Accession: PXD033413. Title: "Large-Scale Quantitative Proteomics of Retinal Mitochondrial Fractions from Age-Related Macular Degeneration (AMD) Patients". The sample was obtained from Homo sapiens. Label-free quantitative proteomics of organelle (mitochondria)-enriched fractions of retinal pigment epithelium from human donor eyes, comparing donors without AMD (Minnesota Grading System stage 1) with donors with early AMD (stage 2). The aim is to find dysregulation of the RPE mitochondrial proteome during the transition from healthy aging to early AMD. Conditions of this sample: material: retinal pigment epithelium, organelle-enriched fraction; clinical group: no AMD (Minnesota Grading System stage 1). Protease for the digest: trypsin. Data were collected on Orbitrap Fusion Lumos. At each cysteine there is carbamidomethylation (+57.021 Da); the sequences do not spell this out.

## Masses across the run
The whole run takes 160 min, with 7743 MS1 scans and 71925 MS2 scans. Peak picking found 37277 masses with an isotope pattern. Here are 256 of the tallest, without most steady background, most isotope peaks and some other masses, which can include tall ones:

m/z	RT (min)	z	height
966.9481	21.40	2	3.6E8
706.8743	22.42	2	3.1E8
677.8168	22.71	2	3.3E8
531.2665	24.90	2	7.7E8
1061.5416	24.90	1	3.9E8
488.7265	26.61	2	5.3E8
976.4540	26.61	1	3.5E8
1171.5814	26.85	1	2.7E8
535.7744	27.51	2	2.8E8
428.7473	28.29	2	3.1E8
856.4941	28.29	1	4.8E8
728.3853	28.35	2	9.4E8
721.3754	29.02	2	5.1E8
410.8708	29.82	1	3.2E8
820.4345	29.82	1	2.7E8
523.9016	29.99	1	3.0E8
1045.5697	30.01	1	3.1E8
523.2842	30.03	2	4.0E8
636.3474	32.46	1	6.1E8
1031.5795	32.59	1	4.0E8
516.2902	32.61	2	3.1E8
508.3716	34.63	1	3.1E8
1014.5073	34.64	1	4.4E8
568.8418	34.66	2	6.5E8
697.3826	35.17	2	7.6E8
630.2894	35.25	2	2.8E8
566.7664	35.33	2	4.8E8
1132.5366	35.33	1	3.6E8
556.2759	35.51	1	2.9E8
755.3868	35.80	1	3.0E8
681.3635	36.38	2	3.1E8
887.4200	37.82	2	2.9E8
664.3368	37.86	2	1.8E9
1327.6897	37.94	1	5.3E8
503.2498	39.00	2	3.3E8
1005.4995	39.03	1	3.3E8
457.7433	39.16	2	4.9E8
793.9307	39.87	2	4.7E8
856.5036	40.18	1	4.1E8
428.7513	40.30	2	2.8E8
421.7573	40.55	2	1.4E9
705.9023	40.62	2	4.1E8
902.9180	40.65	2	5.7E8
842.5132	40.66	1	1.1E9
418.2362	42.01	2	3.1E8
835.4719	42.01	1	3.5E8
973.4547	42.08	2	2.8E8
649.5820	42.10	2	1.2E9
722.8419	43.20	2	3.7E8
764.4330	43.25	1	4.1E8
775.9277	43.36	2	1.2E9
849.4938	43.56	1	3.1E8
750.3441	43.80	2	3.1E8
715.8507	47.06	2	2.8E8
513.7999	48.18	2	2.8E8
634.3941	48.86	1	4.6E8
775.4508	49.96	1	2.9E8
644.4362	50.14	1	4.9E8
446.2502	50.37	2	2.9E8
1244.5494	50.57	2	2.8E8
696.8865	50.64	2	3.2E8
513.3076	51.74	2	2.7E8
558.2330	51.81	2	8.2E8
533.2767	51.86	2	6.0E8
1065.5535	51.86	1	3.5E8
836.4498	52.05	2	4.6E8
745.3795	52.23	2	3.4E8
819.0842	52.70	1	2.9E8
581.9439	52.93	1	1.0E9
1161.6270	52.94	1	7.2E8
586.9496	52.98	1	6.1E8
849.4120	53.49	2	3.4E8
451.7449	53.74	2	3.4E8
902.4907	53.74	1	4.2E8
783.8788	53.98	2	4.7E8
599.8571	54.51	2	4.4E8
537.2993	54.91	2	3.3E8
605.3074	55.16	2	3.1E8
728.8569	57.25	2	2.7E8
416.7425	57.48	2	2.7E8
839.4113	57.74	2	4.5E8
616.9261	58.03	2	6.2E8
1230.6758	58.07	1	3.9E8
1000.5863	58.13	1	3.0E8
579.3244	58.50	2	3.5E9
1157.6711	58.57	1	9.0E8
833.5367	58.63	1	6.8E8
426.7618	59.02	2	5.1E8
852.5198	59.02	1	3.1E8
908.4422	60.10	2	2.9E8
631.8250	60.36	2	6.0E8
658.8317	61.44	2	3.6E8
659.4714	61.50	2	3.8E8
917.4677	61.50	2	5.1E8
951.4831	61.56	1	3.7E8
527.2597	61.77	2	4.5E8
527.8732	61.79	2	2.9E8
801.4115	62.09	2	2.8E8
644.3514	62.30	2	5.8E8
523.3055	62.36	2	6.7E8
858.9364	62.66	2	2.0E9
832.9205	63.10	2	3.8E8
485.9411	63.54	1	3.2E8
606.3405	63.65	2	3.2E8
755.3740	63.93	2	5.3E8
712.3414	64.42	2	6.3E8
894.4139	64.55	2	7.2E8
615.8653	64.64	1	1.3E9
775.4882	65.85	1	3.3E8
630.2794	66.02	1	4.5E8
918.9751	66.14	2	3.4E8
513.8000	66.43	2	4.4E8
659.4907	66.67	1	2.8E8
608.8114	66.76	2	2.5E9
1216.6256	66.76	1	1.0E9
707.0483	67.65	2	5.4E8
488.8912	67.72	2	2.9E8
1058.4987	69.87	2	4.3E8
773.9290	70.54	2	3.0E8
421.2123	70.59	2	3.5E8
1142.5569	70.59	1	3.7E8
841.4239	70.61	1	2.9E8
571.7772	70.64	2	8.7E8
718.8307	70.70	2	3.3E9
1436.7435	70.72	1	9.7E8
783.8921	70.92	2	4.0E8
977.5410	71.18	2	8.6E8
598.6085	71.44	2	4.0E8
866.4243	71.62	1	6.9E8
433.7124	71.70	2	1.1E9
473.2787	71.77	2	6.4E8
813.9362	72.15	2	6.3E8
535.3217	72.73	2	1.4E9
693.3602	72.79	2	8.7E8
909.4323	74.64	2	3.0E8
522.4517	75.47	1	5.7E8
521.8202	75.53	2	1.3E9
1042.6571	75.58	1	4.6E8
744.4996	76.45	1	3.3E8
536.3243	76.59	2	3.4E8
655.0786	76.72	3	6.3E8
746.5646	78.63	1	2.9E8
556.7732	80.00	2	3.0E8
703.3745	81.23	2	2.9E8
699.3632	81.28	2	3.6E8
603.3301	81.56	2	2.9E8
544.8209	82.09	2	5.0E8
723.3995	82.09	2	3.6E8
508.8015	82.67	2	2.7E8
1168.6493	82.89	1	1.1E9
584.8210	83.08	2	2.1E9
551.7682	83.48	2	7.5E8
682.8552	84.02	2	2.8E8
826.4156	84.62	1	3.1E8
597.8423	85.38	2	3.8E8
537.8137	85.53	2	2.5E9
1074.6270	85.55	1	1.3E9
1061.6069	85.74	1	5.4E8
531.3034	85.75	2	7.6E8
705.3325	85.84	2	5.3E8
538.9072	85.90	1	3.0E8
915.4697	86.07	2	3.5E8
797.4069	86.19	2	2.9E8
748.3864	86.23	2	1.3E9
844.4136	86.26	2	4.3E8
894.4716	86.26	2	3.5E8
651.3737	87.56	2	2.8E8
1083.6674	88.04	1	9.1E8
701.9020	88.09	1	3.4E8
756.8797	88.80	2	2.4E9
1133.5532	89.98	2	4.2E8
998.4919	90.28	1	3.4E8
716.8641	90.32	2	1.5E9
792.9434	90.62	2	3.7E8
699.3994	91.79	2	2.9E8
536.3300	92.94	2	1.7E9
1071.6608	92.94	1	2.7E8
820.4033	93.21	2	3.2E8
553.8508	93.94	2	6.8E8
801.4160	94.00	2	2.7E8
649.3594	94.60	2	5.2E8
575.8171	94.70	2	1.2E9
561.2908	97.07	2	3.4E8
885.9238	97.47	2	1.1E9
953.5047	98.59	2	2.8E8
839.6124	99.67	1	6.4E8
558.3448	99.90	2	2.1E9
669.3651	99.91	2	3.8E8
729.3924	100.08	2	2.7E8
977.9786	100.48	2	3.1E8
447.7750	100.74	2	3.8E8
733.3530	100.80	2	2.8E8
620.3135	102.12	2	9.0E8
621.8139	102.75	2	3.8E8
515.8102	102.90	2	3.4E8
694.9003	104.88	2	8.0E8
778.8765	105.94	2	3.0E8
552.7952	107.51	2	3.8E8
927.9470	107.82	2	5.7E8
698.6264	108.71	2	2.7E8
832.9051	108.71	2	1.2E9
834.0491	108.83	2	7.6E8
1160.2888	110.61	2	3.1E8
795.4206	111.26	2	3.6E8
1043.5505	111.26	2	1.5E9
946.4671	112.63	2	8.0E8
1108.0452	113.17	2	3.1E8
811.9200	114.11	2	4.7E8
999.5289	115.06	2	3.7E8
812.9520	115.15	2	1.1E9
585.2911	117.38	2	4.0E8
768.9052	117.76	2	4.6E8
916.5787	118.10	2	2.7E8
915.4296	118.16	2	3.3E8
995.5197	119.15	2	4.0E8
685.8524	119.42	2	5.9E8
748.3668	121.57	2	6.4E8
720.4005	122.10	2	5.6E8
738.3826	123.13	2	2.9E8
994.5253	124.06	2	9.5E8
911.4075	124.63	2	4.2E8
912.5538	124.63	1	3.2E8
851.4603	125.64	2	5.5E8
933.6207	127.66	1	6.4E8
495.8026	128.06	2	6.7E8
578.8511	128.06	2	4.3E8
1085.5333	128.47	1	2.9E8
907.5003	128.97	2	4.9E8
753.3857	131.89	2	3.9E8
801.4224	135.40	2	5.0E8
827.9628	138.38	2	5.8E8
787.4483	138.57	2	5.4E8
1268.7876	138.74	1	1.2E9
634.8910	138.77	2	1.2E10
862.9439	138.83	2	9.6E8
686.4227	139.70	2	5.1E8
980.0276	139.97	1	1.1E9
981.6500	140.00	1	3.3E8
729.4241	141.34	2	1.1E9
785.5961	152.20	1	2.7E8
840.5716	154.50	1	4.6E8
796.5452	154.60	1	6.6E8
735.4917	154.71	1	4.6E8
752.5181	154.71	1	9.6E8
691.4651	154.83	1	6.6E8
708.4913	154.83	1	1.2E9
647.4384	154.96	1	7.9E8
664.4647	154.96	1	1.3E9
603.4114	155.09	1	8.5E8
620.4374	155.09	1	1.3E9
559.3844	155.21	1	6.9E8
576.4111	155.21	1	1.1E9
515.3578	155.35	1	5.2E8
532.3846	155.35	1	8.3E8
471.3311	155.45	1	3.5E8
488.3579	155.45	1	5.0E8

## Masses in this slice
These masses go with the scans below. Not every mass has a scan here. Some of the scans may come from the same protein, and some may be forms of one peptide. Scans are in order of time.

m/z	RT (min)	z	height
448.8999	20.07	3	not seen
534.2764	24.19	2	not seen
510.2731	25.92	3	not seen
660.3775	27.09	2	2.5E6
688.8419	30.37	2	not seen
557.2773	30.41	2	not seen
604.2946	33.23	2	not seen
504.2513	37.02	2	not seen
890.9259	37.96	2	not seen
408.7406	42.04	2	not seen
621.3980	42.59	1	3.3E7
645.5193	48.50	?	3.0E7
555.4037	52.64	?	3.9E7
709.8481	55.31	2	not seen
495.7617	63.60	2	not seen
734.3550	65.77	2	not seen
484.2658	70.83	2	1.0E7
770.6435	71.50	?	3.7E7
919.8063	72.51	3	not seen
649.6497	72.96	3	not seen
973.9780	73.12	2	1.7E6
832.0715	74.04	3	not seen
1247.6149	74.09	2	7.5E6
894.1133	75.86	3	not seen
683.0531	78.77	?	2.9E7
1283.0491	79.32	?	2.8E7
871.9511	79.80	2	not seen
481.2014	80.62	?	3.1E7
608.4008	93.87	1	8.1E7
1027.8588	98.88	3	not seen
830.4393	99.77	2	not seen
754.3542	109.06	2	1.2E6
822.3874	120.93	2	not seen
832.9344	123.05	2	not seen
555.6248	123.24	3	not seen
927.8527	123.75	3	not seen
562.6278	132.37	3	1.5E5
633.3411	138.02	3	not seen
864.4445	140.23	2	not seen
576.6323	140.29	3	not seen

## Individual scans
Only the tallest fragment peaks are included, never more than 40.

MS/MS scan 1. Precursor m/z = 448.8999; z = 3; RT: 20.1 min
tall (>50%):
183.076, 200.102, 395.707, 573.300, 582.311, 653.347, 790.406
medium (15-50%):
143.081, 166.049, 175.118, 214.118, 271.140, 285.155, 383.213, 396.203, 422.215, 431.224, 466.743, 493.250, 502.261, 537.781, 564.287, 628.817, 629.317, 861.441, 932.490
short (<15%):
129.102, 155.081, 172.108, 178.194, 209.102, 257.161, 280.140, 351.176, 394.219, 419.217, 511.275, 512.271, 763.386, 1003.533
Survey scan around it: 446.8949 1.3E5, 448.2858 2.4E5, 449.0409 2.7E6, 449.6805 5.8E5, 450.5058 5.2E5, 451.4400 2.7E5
Candidates:
1) AQAAAAAHAAQAHR 99%
Peak identities: [(573.300, "y12²⁺"), (653.347, "y6"), (200.102, "b2"), (395.707, "y7²⁺"), (582.311, "y5"), (790.406, "y7"), (183.076, "b2-NH3"), (537.781, "y11²⁺"), (502.261, "y10²⁺"), (214.118, "AAA internal"), (861.441, "y8"), (175.118, "y1"), (431.224, "y8²⁺"), (466.743, "y9²⁺"), (285.155, "AAAA internal"), (629.317, "y13-NH3²⁺ M+1"), (271.140, "b3"), (932.490, "y9"), (628.817, "y13-NH3²⁺"), (383.213, "y3"), (143.081, "AA internal"), (511.275, "y4"), (209.102, "AH internal"), (351.176, "AAAH internal"), (172.108, "a2"), (280.140, "AAH internal"), (763.386, "b9")]

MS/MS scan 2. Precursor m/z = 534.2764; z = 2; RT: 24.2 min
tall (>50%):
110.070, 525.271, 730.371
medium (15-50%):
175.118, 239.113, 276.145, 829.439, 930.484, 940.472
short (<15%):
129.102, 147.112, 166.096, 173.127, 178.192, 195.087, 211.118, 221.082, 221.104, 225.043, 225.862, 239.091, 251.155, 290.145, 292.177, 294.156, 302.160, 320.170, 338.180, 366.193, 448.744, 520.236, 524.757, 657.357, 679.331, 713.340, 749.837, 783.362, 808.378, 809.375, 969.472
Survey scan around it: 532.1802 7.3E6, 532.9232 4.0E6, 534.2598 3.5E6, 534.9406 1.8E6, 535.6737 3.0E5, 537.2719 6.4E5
Candidates: unknown

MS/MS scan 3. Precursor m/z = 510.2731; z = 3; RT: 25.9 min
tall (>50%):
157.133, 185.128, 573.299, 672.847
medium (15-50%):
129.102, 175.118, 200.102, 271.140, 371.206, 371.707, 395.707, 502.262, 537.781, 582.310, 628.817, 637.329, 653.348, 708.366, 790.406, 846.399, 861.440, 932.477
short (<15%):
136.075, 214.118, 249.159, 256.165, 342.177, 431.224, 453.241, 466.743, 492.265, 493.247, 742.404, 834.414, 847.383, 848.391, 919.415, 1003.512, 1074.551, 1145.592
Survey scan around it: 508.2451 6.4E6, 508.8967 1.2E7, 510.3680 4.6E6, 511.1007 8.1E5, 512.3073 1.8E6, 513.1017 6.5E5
Relative to scan 1, the neutral mass is about 184.12 Da heavier. The peaks in common include that scan's y7²⁺, y8, y8²⁺, y9, y9²⁺, y10²⁺, y11²⁺ and y12²⁺.
Candidates:
1) LAAQAAAAAHAAQAHR 99%
Peak identities: [(573.299, "y12²⁺"), (672.847, "y14²⁺"), (185.128, "b2"), (157.133, "a2"), (790.406, "y7"), (537.781, "y11²⁺"), (708.366, "y15²⁺"), (653.348, "y6"), (628.817, "y13-NH3²⁺"), (502.262, "y10²⁺"), (861.440, "y8"), (932.477, "y9"), (582.310, "y5"), (200.102, "AQ internal"), (271.140, "AAQ internal"), (175.118, "y1"), (637.329, "y13²⁺"), (395.707, "y7²⁺"), (1003.512, "y10"), (466.743, "y9²⁺"), (431.224, "y8²⁺"), (1074.551, "y11"), (342.177, "AAQA internal"), (256.165, "b3"), (1145.592, "y12"), (214.118, "AAA internal")]

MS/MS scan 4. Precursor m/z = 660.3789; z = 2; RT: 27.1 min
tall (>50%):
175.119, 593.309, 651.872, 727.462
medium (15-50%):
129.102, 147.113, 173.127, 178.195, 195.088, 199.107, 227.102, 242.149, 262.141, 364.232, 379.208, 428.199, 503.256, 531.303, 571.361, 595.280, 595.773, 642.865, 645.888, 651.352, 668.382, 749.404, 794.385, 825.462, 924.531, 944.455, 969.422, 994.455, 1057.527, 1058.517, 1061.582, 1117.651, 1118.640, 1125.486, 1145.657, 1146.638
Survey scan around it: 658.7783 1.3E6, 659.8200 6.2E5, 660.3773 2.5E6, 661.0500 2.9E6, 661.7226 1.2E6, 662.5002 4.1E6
Candidates:
1) LQHVDRPLSVR 99%
Peak identities: [(651.872, "precursor-NH3²⁺"), (175.119, "y1"), (727.462, "y6"), (593.309, "b5"), (531.303, "y9-NH3²⁺"), (364.232, "y6²⁺"), (1145.657, "b10"), (571.361, "y5"), (1117.651, "a10"), (924.531, "y8-NH3"), (1061.582, "y9-NH3"), (379.208, "b3"), (825.462, "y7-NH3"), (242.149, "b2"), (749.404, "b6")]

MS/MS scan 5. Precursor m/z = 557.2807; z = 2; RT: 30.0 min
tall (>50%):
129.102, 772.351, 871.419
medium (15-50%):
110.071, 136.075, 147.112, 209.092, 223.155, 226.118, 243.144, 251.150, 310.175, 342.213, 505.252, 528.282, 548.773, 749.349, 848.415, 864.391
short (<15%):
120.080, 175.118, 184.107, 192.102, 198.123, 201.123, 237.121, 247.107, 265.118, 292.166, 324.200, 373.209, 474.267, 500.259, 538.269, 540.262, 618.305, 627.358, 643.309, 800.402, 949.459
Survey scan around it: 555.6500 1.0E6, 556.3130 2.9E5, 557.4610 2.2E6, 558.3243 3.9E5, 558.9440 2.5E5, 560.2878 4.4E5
Candidates:
1) NKVEDAFYK 99%
Peak identities: [(871.419, "y7"), (129.102, "y1-H2O"), (772.351, "y6"), (136.075, "immonium Y"), (226.118, "b2-NH3"), (147.112, "y1"), (548.773, "precursor-NH3²⁺"), (310.175, "y2"), (243.144, "b2"), (342.213, "b3"), (528.282, "y4"), (500.259, "y8²⁺"), (643.309, "y5"), (120.080, "immonium F"), (324.200, "b3-H2O"), (292.166, "y2-H2O")]

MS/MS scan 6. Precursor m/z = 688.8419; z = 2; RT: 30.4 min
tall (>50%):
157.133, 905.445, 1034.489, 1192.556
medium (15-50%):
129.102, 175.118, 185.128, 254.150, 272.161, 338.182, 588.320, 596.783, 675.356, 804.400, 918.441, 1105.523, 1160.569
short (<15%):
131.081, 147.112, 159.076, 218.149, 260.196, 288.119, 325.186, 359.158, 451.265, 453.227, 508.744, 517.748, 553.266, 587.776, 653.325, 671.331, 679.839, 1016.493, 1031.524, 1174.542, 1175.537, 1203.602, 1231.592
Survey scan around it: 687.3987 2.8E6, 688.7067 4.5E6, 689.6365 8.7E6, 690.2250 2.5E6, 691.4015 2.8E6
Candidates:
1) ALSAETESHIYR 99%
Peak identities: [(1192.556, "y10"), (157.133, "a2"), (905.445, "y7"), (1034.489, "y8"), (675.356, "y5"), (1105.523, "y9"), (185.128, "b2"), (596.783, "y10²⁺"), (804.400, "y6"), (338.182, "y2"), (272.161, "b3"), (175.118, "y1"), (254.150, "b3-H2O"), (588.320, "y4"), (553.266, "y9²⁺"), (453.227, "y7²⁺"), (159.076, "SA internal"), (679.839, "precursor-H2O²⁺"), (587.776, "y10-H2O²⁺"), (325.186, "b4-H2O"), (451.265, "y3"), (131.081, "SA-CO internal"), (517.748, "y8²⁺"), (653.325, "y11²⁺"), (508.744, "y8-H2O²⁺"), (288.119, "SAE internal"), (1175.537, "y10-NH3"), (1174.542, "y10-H2O")]

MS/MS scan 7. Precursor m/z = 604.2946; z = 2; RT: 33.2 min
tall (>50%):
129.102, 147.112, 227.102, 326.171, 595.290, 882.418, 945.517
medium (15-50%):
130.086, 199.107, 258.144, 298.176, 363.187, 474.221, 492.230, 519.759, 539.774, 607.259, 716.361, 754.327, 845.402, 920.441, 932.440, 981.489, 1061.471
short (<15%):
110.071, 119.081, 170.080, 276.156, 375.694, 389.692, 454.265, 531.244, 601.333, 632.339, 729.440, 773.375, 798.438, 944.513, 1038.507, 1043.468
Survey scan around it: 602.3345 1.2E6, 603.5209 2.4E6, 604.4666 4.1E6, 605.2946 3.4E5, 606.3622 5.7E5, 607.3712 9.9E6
Candidates:
1) VFEEKT(-18.01)ESEK 20%
2) VFE(-18.01)EKTESEK 10%
3) VFEE(-18.01)KTESEK 10%
Peak identities (top candidate): [(595.290, "precursor-H2O²⁺"), (129.102, "y1-H2O"), (147.112, "y1"), (716.361, "b6"), (492.230, "y4"), (130.086, "y1-NH3"), (363.187, "y3"), (474.221, "y4-H2O"), (845.402, "b7"), (1061.471, "b9"), (258.144, "y2-H2O"), (932.440, "b8"), (1043.468, "b9-H2O"), (276.156, "y2"), (531.244, "b9²⁺")]

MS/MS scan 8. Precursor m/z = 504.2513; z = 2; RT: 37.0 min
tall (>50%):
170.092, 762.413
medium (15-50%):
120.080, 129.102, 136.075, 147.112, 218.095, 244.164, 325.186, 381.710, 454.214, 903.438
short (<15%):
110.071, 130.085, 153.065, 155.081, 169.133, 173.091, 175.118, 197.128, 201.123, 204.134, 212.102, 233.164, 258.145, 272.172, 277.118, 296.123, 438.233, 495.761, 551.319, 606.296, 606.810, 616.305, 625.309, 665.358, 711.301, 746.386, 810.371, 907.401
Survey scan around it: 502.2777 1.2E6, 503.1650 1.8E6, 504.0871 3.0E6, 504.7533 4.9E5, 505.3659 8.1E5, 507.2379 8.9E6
Candidates:
1) NMPNLYQK 99%
Peak identities: [(762.413, "y6"), (218.095, "a2"), (129.102, "y1-H2O"), (381.710, "y6²⁺"), (147.112, "y1"), (325.186, "PNL internal"), (136.075, "immonium Y"), (438.233, "y3"), (551.319, "y4"), (665.358, "y5"), (130.085, "y1-NH3"), (258.145, "y2-NH3"), (616.305, "PNLYQ internal")]

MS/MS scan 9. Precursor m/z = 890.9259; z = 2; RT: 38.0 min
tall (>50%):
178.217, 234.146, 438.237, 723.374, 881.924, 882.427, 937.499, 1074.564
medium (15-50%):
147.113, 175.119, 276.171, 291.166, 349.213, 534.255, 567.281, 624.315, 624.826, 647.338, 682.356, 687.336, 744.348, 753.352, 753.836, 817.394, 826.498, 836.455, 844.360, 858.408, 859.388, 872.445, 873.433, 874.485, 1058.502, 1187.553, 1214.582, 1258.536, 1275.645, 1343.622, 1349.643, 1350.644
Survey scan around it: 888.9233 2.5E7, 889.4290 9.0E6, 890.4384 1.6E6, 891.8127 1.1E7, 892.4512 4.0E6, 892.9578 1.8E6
Candidates:
1) FKDDSNHTIGVEFGSK 99%
Peak identities: [(438.237, "y4"), (882.427, "precursor-NH3²⁺"), (723.374, "y7"), (881.924, "precursor-H2O²⁺"), (937.499, "y9"), (234.146, "y2"), (1074.564, "y10"), (147.113, "y1"), (1343.622, "b12"), (836.455, "y8"), (567.281, "y5"), (1058.502, "b9"), (291.166, "y3"), (844.360, "b7"), (1214.582, "b11"), (744.348, "y14-H2O²⁺"), (817.394, "y15²⁺"), (276.171, "b2"), (1275.645, "y12"), (753.352, "y14²⁺")]

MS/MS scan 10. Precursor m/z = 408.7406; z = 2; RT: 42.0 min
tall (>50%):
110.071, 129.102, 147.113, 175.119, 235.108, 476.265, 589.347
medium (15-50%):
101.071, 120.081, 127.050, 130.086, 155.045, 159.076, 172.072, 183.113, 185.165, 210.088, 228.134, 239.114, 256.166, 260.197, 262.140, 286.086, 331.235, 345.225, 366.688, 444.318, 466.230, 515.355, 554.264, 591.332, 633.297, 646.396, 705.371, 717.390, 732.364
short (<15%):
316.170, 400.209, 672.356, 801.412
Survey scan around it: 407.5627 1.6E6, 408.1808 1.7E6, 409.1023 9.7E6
Candidates:
1) GAVIMAVR 95%
Peak identities: [(476.265, "y4"), (589.347, "y5"), (175.119, "y1"), (228.134, "b3"), (345.225, "y3"), (101.071, "a2"), (316.170, "IMA internal")]

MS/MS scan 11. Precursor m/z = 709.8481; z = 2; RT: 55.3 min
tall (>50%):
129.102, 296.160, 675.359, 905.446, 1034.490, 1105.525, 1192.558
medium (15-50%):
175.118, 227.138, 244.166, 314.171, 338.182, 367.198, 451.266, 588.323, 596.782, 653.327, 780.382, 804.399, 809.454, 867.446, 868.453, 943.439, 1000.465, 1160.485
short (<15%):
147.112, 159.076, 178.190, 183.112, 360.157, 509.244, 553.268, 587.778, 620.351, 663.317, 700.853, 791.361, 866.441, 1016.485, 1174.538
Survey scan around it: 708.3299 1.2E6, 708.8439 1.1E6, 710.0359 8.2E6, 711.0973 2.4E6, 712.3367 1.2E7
Against scan 6, this peptide measures about 42.01 Da heavier. Recurring here: scan 6's y6, y7, y8, y9, y9²⁺, y10, y10²⁺ and y11²⁺. Moved by the same mass: that scan's b2 to 227.138, b3 to 314.171.
Candidates:
1) (+42.01)-ALSAETESHIYR 99%
Peak identities: [(1034.490, "y8"), (1192.558, "y10"), (905.446, "y7"), (1105.525, "y9"), (296.160, "b3-H2O"), (675.359, "y5"), (804.399, "y6"), (227.138, "b2"), (367.198, "b4-H2O"), (338.182, "y2"), (175.118, "y1"), (596.782, "y10²⁺"), (314.171, "b3"), (588.323, "y4"), (451.266, "y3"), (653.327, "y11²⁺"), (553.268, "y9²⁺"), (1016.485, "y8-H2O"), (1174.538, "y10-H2O"), (587.778, "y10-H2O²⁺"), (159.076, "SA internal")]

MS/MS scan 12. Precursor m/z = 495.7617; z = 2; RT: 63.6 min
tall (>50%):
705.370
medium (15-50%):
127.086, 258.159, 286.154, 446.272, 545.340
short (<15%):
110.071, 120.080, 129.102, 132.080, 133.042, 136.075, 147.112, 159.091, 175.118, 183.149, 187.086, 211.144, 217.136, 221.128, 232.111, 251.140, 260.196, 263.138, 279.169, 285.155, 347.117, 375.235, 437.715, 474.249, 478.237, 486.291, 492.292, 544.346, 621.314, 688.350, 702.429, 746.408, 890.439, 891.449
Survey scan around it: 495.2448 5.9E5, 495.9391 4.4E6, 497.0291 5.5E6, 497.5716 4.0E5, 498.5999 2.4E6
Candidates:
1) VWCVASLR 99%
Peak identities: [(705.370, "y6"), (545.340, "y5"), (258.159, "a2"), (446.272, "y4"), (286.154, "b2"), (891.449, "y7"), (159.091, "immonium W"), (175.118, "y1"), (375.235, "y3"), (437.715, "y7-NH3²⁺"), (133.042, "immonium C(cam)"), (688.350, "y6-NH3"), (347.117, "WC internal")]

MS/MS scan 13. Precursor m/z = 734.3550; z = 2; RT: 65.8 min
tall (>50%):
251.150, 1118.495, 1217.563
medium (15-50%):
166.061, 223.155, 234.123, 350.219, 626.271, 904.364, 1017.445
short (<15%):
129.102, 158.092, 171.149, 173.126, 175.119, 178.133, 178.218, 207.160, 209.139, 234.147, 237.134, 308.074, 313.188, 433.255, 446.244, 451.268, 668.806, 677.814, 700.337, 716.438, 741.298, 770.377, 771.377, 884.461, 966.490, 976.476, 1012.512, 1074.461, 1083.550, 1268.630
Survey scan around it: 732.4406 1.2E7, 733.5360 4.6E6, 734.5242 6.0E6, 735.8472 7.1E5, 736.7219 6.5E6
Candidates:
1) LHVTLYN(+0.98)CSFGR 99%
Peak identities: [(251.150, "b2"), (1118.495, "y9"), (1217.563, "y10"), (350.219, "b3"), (626.271, "y5"), (904.364, "y7"), (1017.445, "y8"), (223.155, "a2"), (175.119, "y1"), (677.814, "y11²⁺"), (237.134, "HV internal"), (209.139, "HV-CO internal"), (741.298, "y6"), (433.255, "b4-H2O"), (668.806, "y11-H2O²⁺"), (451.268, "b4"), (158.092, "y1-NH3")]

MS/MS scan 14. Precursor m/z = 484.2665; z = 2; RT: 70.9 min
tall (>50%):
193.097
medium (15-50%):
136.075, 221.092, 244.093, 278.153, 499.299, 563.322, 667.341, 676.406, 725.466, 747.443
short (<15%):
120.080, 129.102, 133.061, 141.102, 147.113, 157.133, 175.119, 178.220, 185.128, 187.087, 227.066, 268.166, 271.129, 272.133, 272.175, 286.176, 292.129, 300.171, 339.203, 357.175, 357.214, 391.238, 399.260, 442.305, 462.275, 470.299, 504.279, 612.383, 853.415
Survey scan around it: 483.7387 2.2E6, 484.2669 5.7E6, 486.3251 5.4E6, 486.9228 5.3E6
Candidates:
1) GYALTAIMK 90%
2) GYALTALMK 5%
Peak identities (top candidate): [(193.097, "a2"), (747.443, "y7"), (136.075, "immonium Y"), (221.092, "b2"), (563.322, "y5"), (676.406, "y6"), (278.153, "y2"), (292.129, "b3"), (286.176, "ALT internal"), (357.214, "ALTA internal"), (268.166, "ALT-H2O internal"), (391.238, "y3"), (462.275, "y4"), (147.113, "y1"), (157.133, "AL-CO internal"), (129.102, "y1-H2O"), (185.128, "AL internal"), (399.260, "LTAI internal")]

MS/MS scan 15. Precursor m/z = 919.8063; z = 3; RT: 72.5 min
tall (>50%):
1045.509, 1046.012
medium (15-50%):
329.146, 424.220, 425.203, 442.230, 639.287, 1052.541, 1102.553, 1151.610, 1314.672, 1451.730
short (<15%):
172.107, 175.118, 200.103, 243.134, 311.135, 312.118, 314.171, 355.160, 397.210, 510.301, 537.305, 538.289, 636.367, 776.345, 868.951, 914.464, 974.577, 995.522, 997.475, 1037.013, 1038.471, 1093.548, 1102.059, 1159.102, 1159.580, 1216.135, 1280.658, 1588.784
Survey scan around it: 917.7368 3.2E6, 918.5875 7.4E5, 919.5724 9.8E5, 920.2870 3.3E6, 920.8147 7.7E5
Candidates:
1) QAELLLPGAEFHHYVGGPTETHVVR 99%
Peak identities: [(1046.012, "y19²⁺ M+1"), (1045.509, "y19²⁺"), (1052.541, "y10"), (1314.672, "y12"), (1451.730, "y13"), (1151.610, "y11"), (329.146, "b3"), (425.203, "b4-NH3"), (1102.553, "y20²⁺ M+1"), (639.287, "PGAEFH internal"), (424.220, "b4-H2O"), (442.230, "b4"), (1102.059, "y20²⁺"), (200.103, "b2"), (312.118, "b3-NH3"), (175.118, "y1"), (355.160, "PGAE internal"), (311.135, "b3-H2O"), (538.289, "b5-NH3"), (995.522, "y9"), (537.305, "b5-H2O"), (1588.784, "y14"), (314.171, "AEL internal"), (172.107, "a2"), (1093.548, "y20-NH3²⁺"), (243.134, "EL internal")]

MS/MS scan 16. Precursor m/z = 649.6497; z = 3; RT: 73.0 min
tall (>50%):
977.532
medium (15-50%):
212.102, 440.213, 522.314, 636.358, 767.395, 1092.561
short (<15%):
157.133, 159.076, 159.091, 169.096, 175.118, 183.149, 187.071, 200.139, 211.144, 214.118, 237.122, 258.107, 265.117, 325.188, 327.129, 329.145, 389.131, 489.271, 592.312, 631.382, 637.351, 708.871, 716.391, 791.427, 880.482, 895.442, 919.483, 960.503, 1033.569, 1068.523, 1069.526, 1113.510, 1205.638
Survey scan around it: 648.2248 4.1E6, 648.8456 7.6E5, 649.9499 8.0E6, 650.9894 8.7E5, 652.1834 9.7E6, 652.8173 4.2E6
Candidates:
1) AAADSDPNLDPLMNPHIR 99%
Peak identities: [(977.532, "y8"), (440.213, "DPNL internal"), (212.102, "PN internal"), (767.395, "y6"), (522.314, "y4"), (636.358, "y5"), (1092.561, "y9"), (175.118, "y1"), (708.871, "y12²⁺"), (880.482, "y7"), (489.271, "y8²⁺"), (183.149, "PL-CO internal"), (1205.638, "y10"), (258.107, "AAD internal"), (960.503, "y8-NH3"), (187.071, "AD internal"), (327.129, "DPN internal"), (214.118, "b3"), (389.131, "ADSD internal"), (325.188, "PNL internal"), (211.144, "PL internal"), (329.145, "b4"), (159.076, "AD-CO internal")]

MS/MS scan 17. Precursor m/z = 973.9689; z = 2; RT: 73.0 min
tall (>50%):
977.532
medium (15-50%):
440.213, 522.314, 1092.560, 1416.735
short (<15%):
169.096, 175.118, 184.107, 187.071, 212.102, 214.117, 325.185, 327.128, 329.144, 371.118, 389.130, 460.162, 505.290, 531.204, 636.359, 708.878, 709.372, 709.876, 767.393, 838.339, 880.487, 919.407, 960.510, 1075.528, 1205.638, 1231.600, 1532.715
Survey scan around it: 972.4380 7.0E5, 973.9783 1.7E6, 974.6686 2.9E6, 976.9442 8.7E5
Same neutral mass as scan 16, in a different charge state and at about the same time. Recurring here: that scan's y4, y5, y6, y7, y8, y9, y10 and y12²⁺.
Candidates:
1) AAADSDPNLDPLMNPHIR 99%
Peak identities: [(977.532, "y8"), (1416.735, "y12"), (522.314, "y4"), (440.213, "DPNL internal"), (1092.560, "y9"), (212.102, "PN internal"), (636.359, "y5"), (175.118, "y1"), (960.510, "y8-NH3"), (767.393, "y6"), (325.185, "PNL internal"), (1205.638, "y10"), (531.204, "b6"), (389.130, "ADSD internal"), (327.128, "DPN internal"), (505.290, "y4-NH3"), (187.071, "AD internal"), (214.117, "b3"), (329.144, "b4"), (1075.528, "y9-NH3"), (880.487, "y7"), (708.878, "y12²⁺"), (184.107, "PN-CO internal")]

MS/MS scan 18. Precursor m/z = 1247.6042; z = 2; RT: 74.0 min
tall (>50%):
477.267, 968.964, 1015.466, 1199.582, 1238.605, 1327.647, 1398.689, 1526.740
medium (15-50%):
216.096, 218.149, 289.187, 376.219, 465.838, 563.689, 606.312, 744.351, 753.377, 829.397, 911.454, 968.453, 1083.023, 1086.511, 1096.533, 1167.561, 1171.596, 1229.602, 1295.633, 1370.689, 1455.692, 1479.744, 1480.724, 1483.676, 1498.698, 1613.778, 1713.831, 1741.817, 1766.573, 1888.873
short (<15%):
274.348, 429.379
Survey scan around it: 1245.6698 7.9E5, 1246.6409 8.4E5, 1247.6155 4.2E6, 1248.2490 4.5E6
Candidates:
1) LSELDDRADALQAGASQFETSAAK 99%
Peak identities: [(1015.466, "b9"), (1327.647, "b12"), (1526.740, "b15"), (1199.582, "b11"), (968.964, "y19²⁺"), (1398.689, "b13"), (477.267, "y5"), (1238.605, "precursor-H2O²⁺"), (376.219, "y4"), (1167.561, "y12"), (753.377, "y7"), (218.149, "y2"), (1086.511, "b10"), (1479.744, "y15"), (289.187, "y3"), (1096.533, "y11"), (911.454, "y18²⁺"), (968.453, "y9"), (1613.778, "b16"), (1455.692, "b14"), (1171.596, "a11"), (606.312, "y6"), (1083.023, "y21²⁺"), (1741.817, "b17"), (1713.831, "a17"), (1888.873, "b18"), (1370.689, "a13"), (1295.633, "y13"), (829.397, "b7"), (216.096, "SQ internal")]

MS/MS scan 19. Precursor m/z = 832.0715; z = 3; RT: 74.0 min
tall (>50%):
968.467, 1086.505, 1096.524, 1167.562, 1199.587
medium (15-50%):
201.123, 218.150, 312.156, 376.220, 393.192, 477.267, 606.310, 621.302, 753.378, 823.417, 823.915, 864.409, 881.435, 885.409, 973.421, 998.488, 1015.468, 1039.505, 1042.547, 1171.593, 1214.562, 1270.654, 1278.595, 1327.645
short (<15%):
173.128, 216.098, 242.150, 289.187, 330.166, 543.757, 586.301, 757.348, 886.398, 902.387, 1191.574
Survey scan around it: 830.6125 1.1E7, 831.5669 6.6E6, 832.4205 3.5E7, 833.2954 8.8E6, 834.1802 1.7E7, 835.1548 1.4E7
The same neutral mass as scan 18, at another charge and at about the same time. The peaks in common include that scan's y3, y4, y5, y6, y7, y9, y11 and y12.
Candidates:
1) LSELDDRADALQAGASQFETSAAK 99%
Peak identities: [(1086.505, "b10"), (1199.587, "b11"), (1096.524, "y11"), (1167.562, "y12"), (968.467, "y9"), (753.378, "y7"), (1015.468, "b9"), (477.267, "y5"), (1171.593, "a11"), (1039.505, "y10"), (606.310, "y6"), (1327.645, "b12"), (376.220, "y4"), (881.435, "y8"), (312.156, "b3-H2O"), (201.123, "b2"), (218.150, "y2"), (864.409, "y8-NH3"), (1278.595, "y13-NH3"), (216.098, "SQ internal"), (173.128, "a2"), (242.150, "LQ internal"), (330.166, "b3"), (543.757, "b10²⁺"), (289.187, "y3")]

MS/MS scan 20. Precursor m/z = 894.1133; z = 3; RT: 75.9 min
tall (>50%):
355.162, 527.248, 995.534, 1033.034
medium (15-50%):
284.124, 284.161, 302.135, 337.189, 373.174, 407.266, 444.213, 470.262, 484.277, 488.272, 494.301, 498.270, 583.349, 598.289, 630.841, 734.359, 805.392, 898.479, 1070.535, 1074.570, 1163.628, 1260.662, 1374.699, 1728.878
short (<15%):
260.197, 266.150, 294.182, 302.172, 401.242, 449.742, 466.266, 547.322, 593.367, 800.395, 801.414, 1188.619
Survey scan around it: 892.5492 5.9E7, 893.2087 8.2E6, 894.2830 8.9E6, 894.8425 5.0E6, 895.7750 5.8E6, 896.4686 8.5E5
Candidates:
1) (+42.01)-SATAATAPPAAPAGEGGPPAPPPNLTSNR 90%
Peak identities: [(1033.034, "y22²⁺"), (995.534, "y9"), (527.248, "b6-H2O"), (355.162, "b4-H2O"), (373.174, "b4"), (630.841, "y12²⁺"), (598.289, "b7-H2O"), (284.124, "b3-H2O"), (337.189, "APPA internal"), (1728.878, "y18"), (1260.662, "y12"), (1163.628, "y11"), (284.161, "LTS-H2O internal"), (444.213, "b5"), (1374.699, "y14"), (498.270, "y9²⁺"), (302.135, "b3"), (898.479, "y8"), (801.414, "y7"), (449.742, "y8²⁺"), (302.172, "LTS internal"), (266.150, "APP internal")]

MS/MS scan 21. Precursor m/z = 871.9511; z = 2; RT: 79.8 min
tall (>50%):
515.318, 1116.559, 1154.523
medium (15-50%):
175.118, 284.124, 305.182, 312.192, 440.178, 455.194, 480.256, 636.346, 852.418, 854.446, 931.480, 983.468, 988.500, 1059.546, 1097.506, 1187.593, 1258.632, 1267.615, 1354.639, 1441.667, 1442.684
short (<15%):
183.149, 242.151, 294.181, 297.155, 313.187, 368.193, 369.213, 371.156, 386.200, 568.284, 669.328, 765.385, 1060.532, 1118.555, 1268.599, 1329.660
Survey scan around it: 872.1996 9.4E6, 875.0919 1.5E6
Candidates:
1) VAAATAAAGAGPAMAVWTR 99%
Peak identities: [(1116.559, "y11"), (988.500, "y9"), (1258.632, "y13"), (1187.593, "y12"), (931.480, "y8"), (175.118, "y1"), (1059.546, "y10"), (1329.660, "y14"), (297.155, "AGPA internal"), (242.151, "b3"), (313.187, "b4")]

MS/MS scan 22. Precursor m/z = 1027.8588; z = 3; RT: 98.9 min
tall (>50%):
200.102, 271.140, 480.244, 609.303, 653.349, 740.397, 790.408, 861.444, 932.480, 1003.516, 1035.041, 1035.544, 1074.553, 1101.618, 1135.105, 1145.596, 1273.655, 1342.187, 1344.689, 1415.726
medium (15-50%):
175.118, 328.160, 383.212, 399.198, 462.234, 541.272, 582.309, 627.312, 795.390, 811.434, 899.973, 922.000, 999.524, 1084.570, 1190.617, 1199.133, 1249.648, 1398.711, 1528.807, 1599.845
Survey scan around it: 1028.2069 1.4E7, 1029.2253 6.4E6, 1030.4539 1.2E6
Relative to scan 3, this peptide measures about 1552.76 Da heavier. Recurring here: that scan's y5, y6, y7, y8, y9, y10, y11 and y12.
Candidates:
1) GAAAQGQTQTVAAQAQALAAQAAAAAHAAQAHR 99%
Peak identities: [(1035.544, "y22²⁺ M+1"), (1415.726, "y15"), (1344.689, "y14"), (200.102, "b3"), (1074.553, "y11"), (271.140, "b4"), (1145.596, "y12"), (790.408, "y7"), (1035.041, "y22²⁺"), (861.444, "y8"), (1273.655, "y13"), (1342.187, "y28²⁺"), (932.480, "y9"), (653.349, "y6"), (1135.105, "y24²⁺"), (1003.516, "y10"), (1249.648, "y26²⁺"), (1084.570, "y23²⁺"), (175.118, "y1"), (999.524, "y21²⁺"), (1528.807, "y16"), (582.309, "y5"), (1599.845, "y17"), (1199.133, "y25²⁺"), (1190.617, "y25-NH3²⁺"), (328.160, "QAQ internal"), (399.198, "b5"), (383.212, "y3"), (1398.711, "y15-NH3"), (899.973, "y19²⁺")]

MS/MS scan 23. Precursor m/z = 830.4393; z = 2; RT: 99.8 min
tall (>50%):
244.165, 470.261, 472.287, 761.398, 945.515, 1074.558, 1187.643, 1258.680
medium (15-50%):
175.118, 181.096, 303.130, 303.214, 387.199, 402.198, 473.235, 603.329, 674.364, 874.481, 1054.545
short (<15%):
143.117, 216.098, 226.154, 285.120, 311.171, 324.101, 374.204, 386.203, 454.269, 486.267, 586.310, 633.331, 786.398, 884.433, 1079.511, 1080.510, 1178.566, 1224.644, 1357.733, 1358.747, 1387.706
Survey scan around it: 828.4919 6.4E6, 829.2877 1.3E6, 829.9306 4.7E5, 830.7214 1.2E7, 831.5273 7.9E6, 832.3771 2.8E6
Candidates:
1) SSQVAIEALSAMPTVR 99%
Peak identities: [(1074.558, "y10"), (1258.680, "y12"), (761.398, "y7"), (945.515, "y9"), (1187.643, "y11"), (472.287, "y4"), (874.481, "y8"), (674.364, "y6"), (175.118, "y1"), (603.329, "y5"), (473.235, "b5"), (303.130, "b3"), (402.198, "b4"), (285.120, "b3-H2O"), (216.098, "SQ internal"), (786.398, "b8"), (386.203, "SQVA internal"), (374.204, "a4")]
Probable second peptide in the scan: YCGKPYTYAYGLGLNHFVPDR/3 at m/z 831.07, with b2 324.101, y3 387.199, y4 486.267, y5 633.331, y7 884.433, y9 1054.545, y11 1224.644, y12 1387.706

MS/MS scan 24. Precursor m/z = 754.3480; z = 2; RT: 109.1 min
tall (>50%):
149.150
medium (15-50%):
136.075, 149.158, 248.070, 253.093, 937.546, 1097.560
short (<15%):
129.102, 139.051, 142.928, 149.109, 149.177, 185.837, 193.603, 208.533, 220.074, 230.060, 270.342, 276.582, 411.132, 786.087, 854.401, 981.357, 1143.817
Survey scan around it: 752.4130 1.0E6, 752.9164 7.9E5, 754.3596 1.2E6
Candidates:
1) CSYPYGFFLEPK 60%
Peak identities: [(1097.560, "y9"), (136.075, "immonium Y"), (248.070, "b2"), (129.102, "y1-H2O"), (230.060, "b2-H2O"), (411.132, "b3"), (220.074, "a2")]

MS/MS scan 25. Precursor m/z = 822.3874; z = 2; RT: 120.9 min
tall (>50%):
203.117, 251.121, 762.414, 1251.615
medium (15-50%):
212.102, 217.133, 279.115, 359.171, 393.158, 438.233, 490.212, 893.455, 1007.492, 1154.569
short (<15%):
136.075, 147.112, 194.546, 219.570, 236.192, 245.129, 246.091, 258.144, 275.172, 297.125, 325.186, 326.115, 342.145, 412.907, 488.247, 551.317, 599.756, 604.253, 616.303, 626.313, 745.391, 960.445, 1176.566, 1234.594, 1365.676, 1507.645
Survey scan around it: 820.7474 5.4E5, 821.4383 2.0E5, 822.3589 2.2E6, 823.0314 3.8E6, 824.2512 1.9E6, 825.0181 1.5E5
Compared with scan 8, this peptide measures about 636.27 Da heavier. The peaks in common include scan 8's y1, y3, y4 and y6.
Candidates:
1) FMNPFNMPNLYQK 99%
Peak identities: [(762.414, "y6"), (251.121, "a2"), (1251.615, "y10"), (279.115, "b2"), (359.171, "NPF internal"), (1007.492, "y8"), (893.455, "y7"), (438.233, "y3"), (1154.569, "y9"), (393.158, "b3"), (217.133, "PF-CO internal"), (212.102, "NP internal"), (490.212, "b4"), (325.186, "PNL internal"), (488.247, "PNLY internal"), (626.313, "y10²⁺"), (136.075, "immonium Y"), (258.144, "y2-NH3"), (1234.594, "y10-NH3"), (551.317, "y4"), (246.091, "MN internal"), (1365.676, "y11"), (745.391, "y6-NH3"), (275.172, "y2"), (147.112, "y1"), (245.129, "PF internal")]

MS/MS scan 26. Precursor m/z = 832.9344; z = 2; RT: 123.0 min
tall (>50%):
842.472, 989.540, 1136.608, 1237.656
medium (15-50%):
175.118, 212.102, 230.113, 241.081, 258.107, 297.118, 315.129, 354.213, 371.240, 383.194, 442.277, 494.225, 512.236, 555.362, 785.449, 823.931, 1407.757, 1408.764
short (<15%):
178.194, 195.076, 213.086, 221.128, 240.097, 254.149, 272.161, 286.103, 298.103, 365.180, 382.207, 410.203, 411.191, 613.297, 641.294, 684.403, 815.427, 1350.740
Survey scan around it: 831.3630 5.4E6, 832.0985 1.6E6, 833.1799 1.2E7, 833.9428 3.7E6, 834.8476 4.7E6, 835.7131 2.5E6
Candidates:
1) QEGLTFFGTELAPVR 99%
Peak identities: [(842.472, "y8"), (989.540, "y9"), (1237.656, "y11"), (1136.608, "y10"), (1408.764, "y13 M+1"), (1407.757, "y13"), (823.931, "precursor-H2O²⁺"), (371.240, "y3"), (512.236, "b5-NH3"), (315.129, "b3"), (258.107, "b2"), (442.277, "y4"), (230.113, "a2"), (555.362, "y5"), (175.118, "y1"), (354.213, "y3-NH3"), (241.081, "b2-NH3"), (785.449, "y7"), (297.118, "b3-H2O"), (240.097, "b2-H2O"), (410.203, "b4-H2O"), (684.403, "y6"), (1350.740, "y12"), (254.149, "GLT-H2O internal"), (298.103, "b3-NH3"), (411.191, "b4-NH3"), (272.161, "GLT internal")]

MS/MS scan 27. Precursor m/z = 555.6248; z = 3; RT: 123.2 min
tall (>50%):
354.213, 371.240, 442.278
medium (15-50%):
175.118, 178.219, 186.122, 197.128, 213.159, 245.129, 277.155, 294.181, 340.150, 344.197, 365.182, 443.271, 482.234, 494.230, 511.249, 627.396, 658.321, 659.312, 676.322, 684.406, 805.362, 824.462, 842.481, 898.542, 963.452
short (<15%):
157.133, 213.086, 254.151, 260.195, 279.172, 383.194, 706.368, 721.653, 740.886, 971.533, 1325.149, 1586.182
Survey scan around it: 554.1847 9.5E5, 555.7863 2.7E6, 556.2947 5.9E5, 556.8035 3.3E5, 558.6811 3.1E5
The same neutral mass as scan 26, in a different charge state and at about the same time. The peaks in common include that scan's y1, y3, y4, y6 and y8.
Candidates:
1) QEGLTFFGTELAPVR 90%
Peak identities: [(442.278, "y4"), (371.240, "y3"), (354.213, "y3-NH3"), (684.406, "y6"), (175.118, "y1"), (824.462, "y8-H2O"), (842.481, "y8"), (676.322, "b6"), (658.321, "b6-H2O"), (963.452, "b9-H2O"), (659.312, "b6-NH3"), (197.128, "PV internal"), (511.249, "b5-H2O"), (186.122, "y3²⁺"), (971.533, "y9-H2O")]

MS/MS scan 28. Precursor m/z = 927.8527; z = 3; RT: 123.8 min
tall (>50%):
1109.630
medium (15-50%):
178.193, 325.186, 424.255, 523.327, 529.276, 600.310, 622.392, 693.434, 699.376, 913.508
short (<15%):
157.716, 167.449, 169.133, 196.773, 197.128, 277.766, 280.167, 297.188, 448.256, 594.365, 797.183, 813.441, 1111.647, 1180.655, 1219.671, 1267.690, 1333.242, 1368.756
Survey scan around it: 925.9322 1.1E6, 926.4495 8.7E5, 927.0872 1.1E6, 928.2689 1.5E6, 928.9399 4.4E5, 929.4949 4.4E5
Candidates: unidentified

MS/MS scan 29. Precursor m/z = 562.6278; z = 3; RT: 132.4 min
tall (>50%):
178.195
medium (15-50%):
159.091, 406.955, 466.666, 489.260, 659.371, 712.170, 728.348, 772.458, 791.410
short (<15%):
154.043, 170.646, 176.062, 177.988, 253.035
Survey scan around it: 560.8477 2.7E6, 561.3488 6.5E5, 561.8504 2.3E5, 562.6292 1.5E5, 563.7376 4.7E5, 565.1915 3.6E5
Candidates:
1) QEVEELWIGLNDLK 90%
Peak identities: [(159.091, "immonium W"), (659.371, "y6"), (728.348, "b6"), (772.458, "y7"), (489.260, "y4")]

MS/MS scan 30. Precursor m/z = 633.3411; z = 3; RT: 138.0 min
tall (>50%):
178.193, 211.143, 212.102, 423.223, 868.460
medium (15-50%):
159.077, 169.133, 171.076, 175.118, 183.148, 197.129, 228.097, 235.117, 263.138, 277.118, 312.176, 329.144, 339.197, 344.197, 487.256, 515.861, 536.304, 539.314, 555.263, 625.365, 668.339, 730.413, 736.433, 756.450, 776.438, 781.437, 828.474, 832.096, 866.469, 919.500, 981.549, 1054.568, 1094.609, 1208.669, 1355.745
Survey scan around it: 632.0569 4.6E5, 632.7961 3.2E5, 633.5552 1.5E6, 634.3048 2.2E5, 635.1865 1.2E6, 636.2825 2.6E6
Candidates:
1) SASTPVFGGILSLINEHR 99%
Peak identities: [(868.460, "y7"), (175.118, "y1"), (1355.745, "y12"), (668.339, "y5"), (981.549, "y8"), (776.438, "y14²⁺"), (312.176, "y2"), (159.077, "b2"), (344.197, "PVF internal"), (1208.669, "y11"), (228.097, "b3-H2O"), (555.263, "y4"), (781.437, "y6"), (539.314, "y9-NH3²⁺"), (329.144, "b4-H2O")]

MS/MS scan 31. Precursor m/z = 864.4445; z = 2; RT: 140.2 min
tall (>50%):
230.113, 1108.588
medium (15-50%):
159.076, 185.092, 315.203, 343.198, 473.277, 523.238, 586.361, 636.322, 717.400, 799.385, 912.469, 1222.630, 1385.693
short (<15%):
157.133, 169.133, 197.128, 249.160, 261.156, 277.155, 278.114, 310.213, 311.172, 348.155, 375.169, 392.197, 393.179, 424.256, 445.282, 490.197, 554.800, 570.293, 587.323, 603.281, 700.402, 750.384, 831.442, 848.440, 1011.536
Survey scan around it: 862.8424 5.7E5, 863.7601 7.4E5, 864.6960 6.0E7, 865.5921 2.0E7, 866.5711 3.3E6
Candidates:
1) SAAIYNPVIYIMMNK 99%
Peak identities: [(230.113, "b3"), (1108.588, "y9"), (1385.693, "y11"), (799.385, "y6"), (1222.630, "y10"), (159.076, "b2"), (523.238, "y4"), (343.198, "b4"), (912.469, "y7"), (315.203, "a4"), (636.322, "y5"), (473.277, "PVIY internal"), (586.361, "PVIYI internal"), (717.400, "PVIYIM internal"), (392.197, "y3"), (261.156, "y2"), (310.213, "PVI internal"), (278.114, "YN internal"), (277.155, "IY internal"), (249.160, "IY-CO internal"), (197.128, "PV internal"), (1011.536, "y8"), (311.172, "NPV internal"), (424.256, "NPVI internal"), (169.133, "PV-CO internal"), (603.281, "b6-NH3"), (554.800, "y9²⁺"), (375.169, "y3-NH3")]

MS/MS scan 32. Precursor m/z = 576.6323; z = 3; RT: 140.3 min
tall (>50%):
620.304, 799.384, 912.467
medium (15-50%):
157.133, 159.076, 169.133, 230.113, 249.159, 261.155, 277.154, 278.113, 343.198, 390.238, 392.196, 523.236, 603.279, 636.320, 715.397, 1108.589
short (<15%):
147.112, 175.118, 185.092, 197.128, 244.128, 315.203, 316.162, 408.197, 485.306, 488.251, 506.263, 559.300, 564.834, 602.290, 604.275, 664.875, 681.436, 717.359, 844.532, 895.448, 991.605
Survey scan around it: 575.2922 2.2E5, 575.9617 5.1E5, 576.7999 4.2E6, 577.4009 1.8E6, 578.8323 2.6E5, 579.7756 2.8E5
The same neutral mass as scan 31, in a different charge state and at about the same time. Recurring here: that scan's b4, y2, y3, y4, y5, y6, y7 and y9.
Candidates:
1) SAAIYNPVIYIMMNK 99%
Peak identities: [(912.467, "y7"), (799.384, "y6"), (620.304, "b6"), (523.236, "y4"), (636.320, "y5"), (230.113, "b3"), (159.076, "b2"), (261.155, "y2"), (277.154, "IY internal"), (392.196, "y3"), (343.198, "b4"), (169.133, "PV-CO internal"), (249.159, "IY-CO internal"), (278.113, "YN internal"), (1108.589, "y9"), (603.279, "b6-NH3"), (390.238, "IYI internal"), (602.290, "b6-H2O"), (717.359, "b7"), (197.128, "PV internal"), (408.197, "YIM internal"), (244.128, "y2-NH3"), (506.263, "b5"), (147.112, "y1"), (315.203, "a4"), (488.251, "b5-H2O"), (895.448, "y7-NH3")]

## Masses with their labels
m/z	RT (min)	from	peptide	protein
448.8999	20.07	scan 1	AQAAAAAHAAQAHR	PI4K2A
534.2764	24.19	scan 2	unknown	-
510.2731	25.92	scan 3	LAAQAAAAAHAAQAHR	PI4K2A
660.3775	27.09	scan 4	LQHVDRPLSVR	PDGFRB
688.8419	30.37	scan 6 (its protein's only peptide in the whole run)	ALSAETESHIYR	CYB561D2 (rests on one peptide)
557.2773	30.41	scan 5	NKVEDAFYK	MTRES1
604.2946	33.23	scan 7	VFEEKT(-18.01)ESEK (only a guess)	MTRES1, if the peptide is right
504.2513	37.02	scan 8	NMPNLYQK	STIP1
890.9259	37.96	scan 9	FKDDSNHTIGVEFGSK	RAB4A
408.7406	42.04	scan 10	GAVIMAVR	PRXL2A
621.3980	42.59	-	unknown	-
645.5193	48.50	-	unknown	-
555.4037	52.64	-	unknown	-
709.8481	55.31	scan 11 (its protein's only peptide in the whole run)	(+42.01)-ALSAETESHIYR	CYB561D2 (rests on one peptide)
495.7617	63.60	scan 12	VWCVASLR	COPB2
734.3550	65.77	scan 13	LHVTLYN(+0.98)CSFGR	PLXNB2
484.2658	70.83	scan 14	GYALTAIMK	AP1G1 (or a close relative)
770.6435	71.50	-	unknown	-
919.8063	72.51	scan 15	QAELLLPGAEFHHYVGGPTETHVVR	TPP1
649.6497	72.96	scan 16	AAADSDPNLDPLMNPHIR	ZFPL1
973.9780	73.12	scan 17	AAADSDPNLDPLMNPHIR	ZFPL1
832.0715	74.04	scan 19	LSELDDRADALQAGASQFETSAAK	VAMP2 (or a close relative)
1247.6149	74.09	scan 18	LSELDDRADALQAGASQFETSAAK	VAMP2 (or a close relative)
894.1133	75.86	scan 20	(+42.01)-SATAATAPPAAPAGEGGPPAPPPNLTSNR	VAMP2
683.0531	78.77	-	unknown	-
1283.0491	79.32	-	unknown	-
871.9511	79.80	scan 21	VAAATAAAGAGPAMAVWTR	SNTB2
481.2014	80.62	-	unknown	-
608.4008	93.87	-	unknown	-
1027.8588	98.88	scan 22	GAAAQGQTQTVAAQAQALAAQAAAAAHAAQAHR	PI4K2A
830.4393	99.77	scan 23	SSQVAIEALSAMPTVR	TAP1
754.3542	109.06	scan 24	CSYPYGFFLEPK (uncertain)	ANKIB1, if the peptide is right
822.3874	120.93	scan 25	FMNPFNMPNLYQK	STIP1
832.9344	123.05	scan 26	QEGLTFFGTELAPVR	PBXIP1
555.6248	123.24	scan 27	QEGLTFFGTELAPVR	PBXIP1
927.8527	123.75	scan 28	unknown	-
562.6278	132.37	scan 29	QEVEELWIGLNDLK	MRC2
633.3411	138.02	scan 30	SASTPVFGGILSLINEHR	TPP1
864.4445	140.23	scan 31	SAAIYNPVIYIMMNK	RHO
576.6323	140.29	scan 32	SAAIYNPVIYIMMNK	RHO

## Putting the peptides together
- Scans 1, 3 and 22: 3 peptides of Phosphatidylinositol 4-kinase type 2-alpha (PI4K2A, Q9BTU6). These scans cover residues 67-99 of its 479 residues.
- Scans 8 and 25: 2 peptides of Stress-induced-phosphoprotein 1 (STIP1, P31948). These scans cover residues 124-136 of its 543 residues.
- Scans 15 and 30: 2 peptides of Tripeptidyl-peptidase 1 (TPP1, O14773). These scans cover residues 128-152 and 475-492 of its 563 residues.
- Scans 18, 19 and 20: 2 peptides of Vesicle-associated membrane protein 2 (VAMP2, P63027). These scans cover residues 2-30 and 60-83 of its 116 residues. 1 of the peptides could also come from a close relative.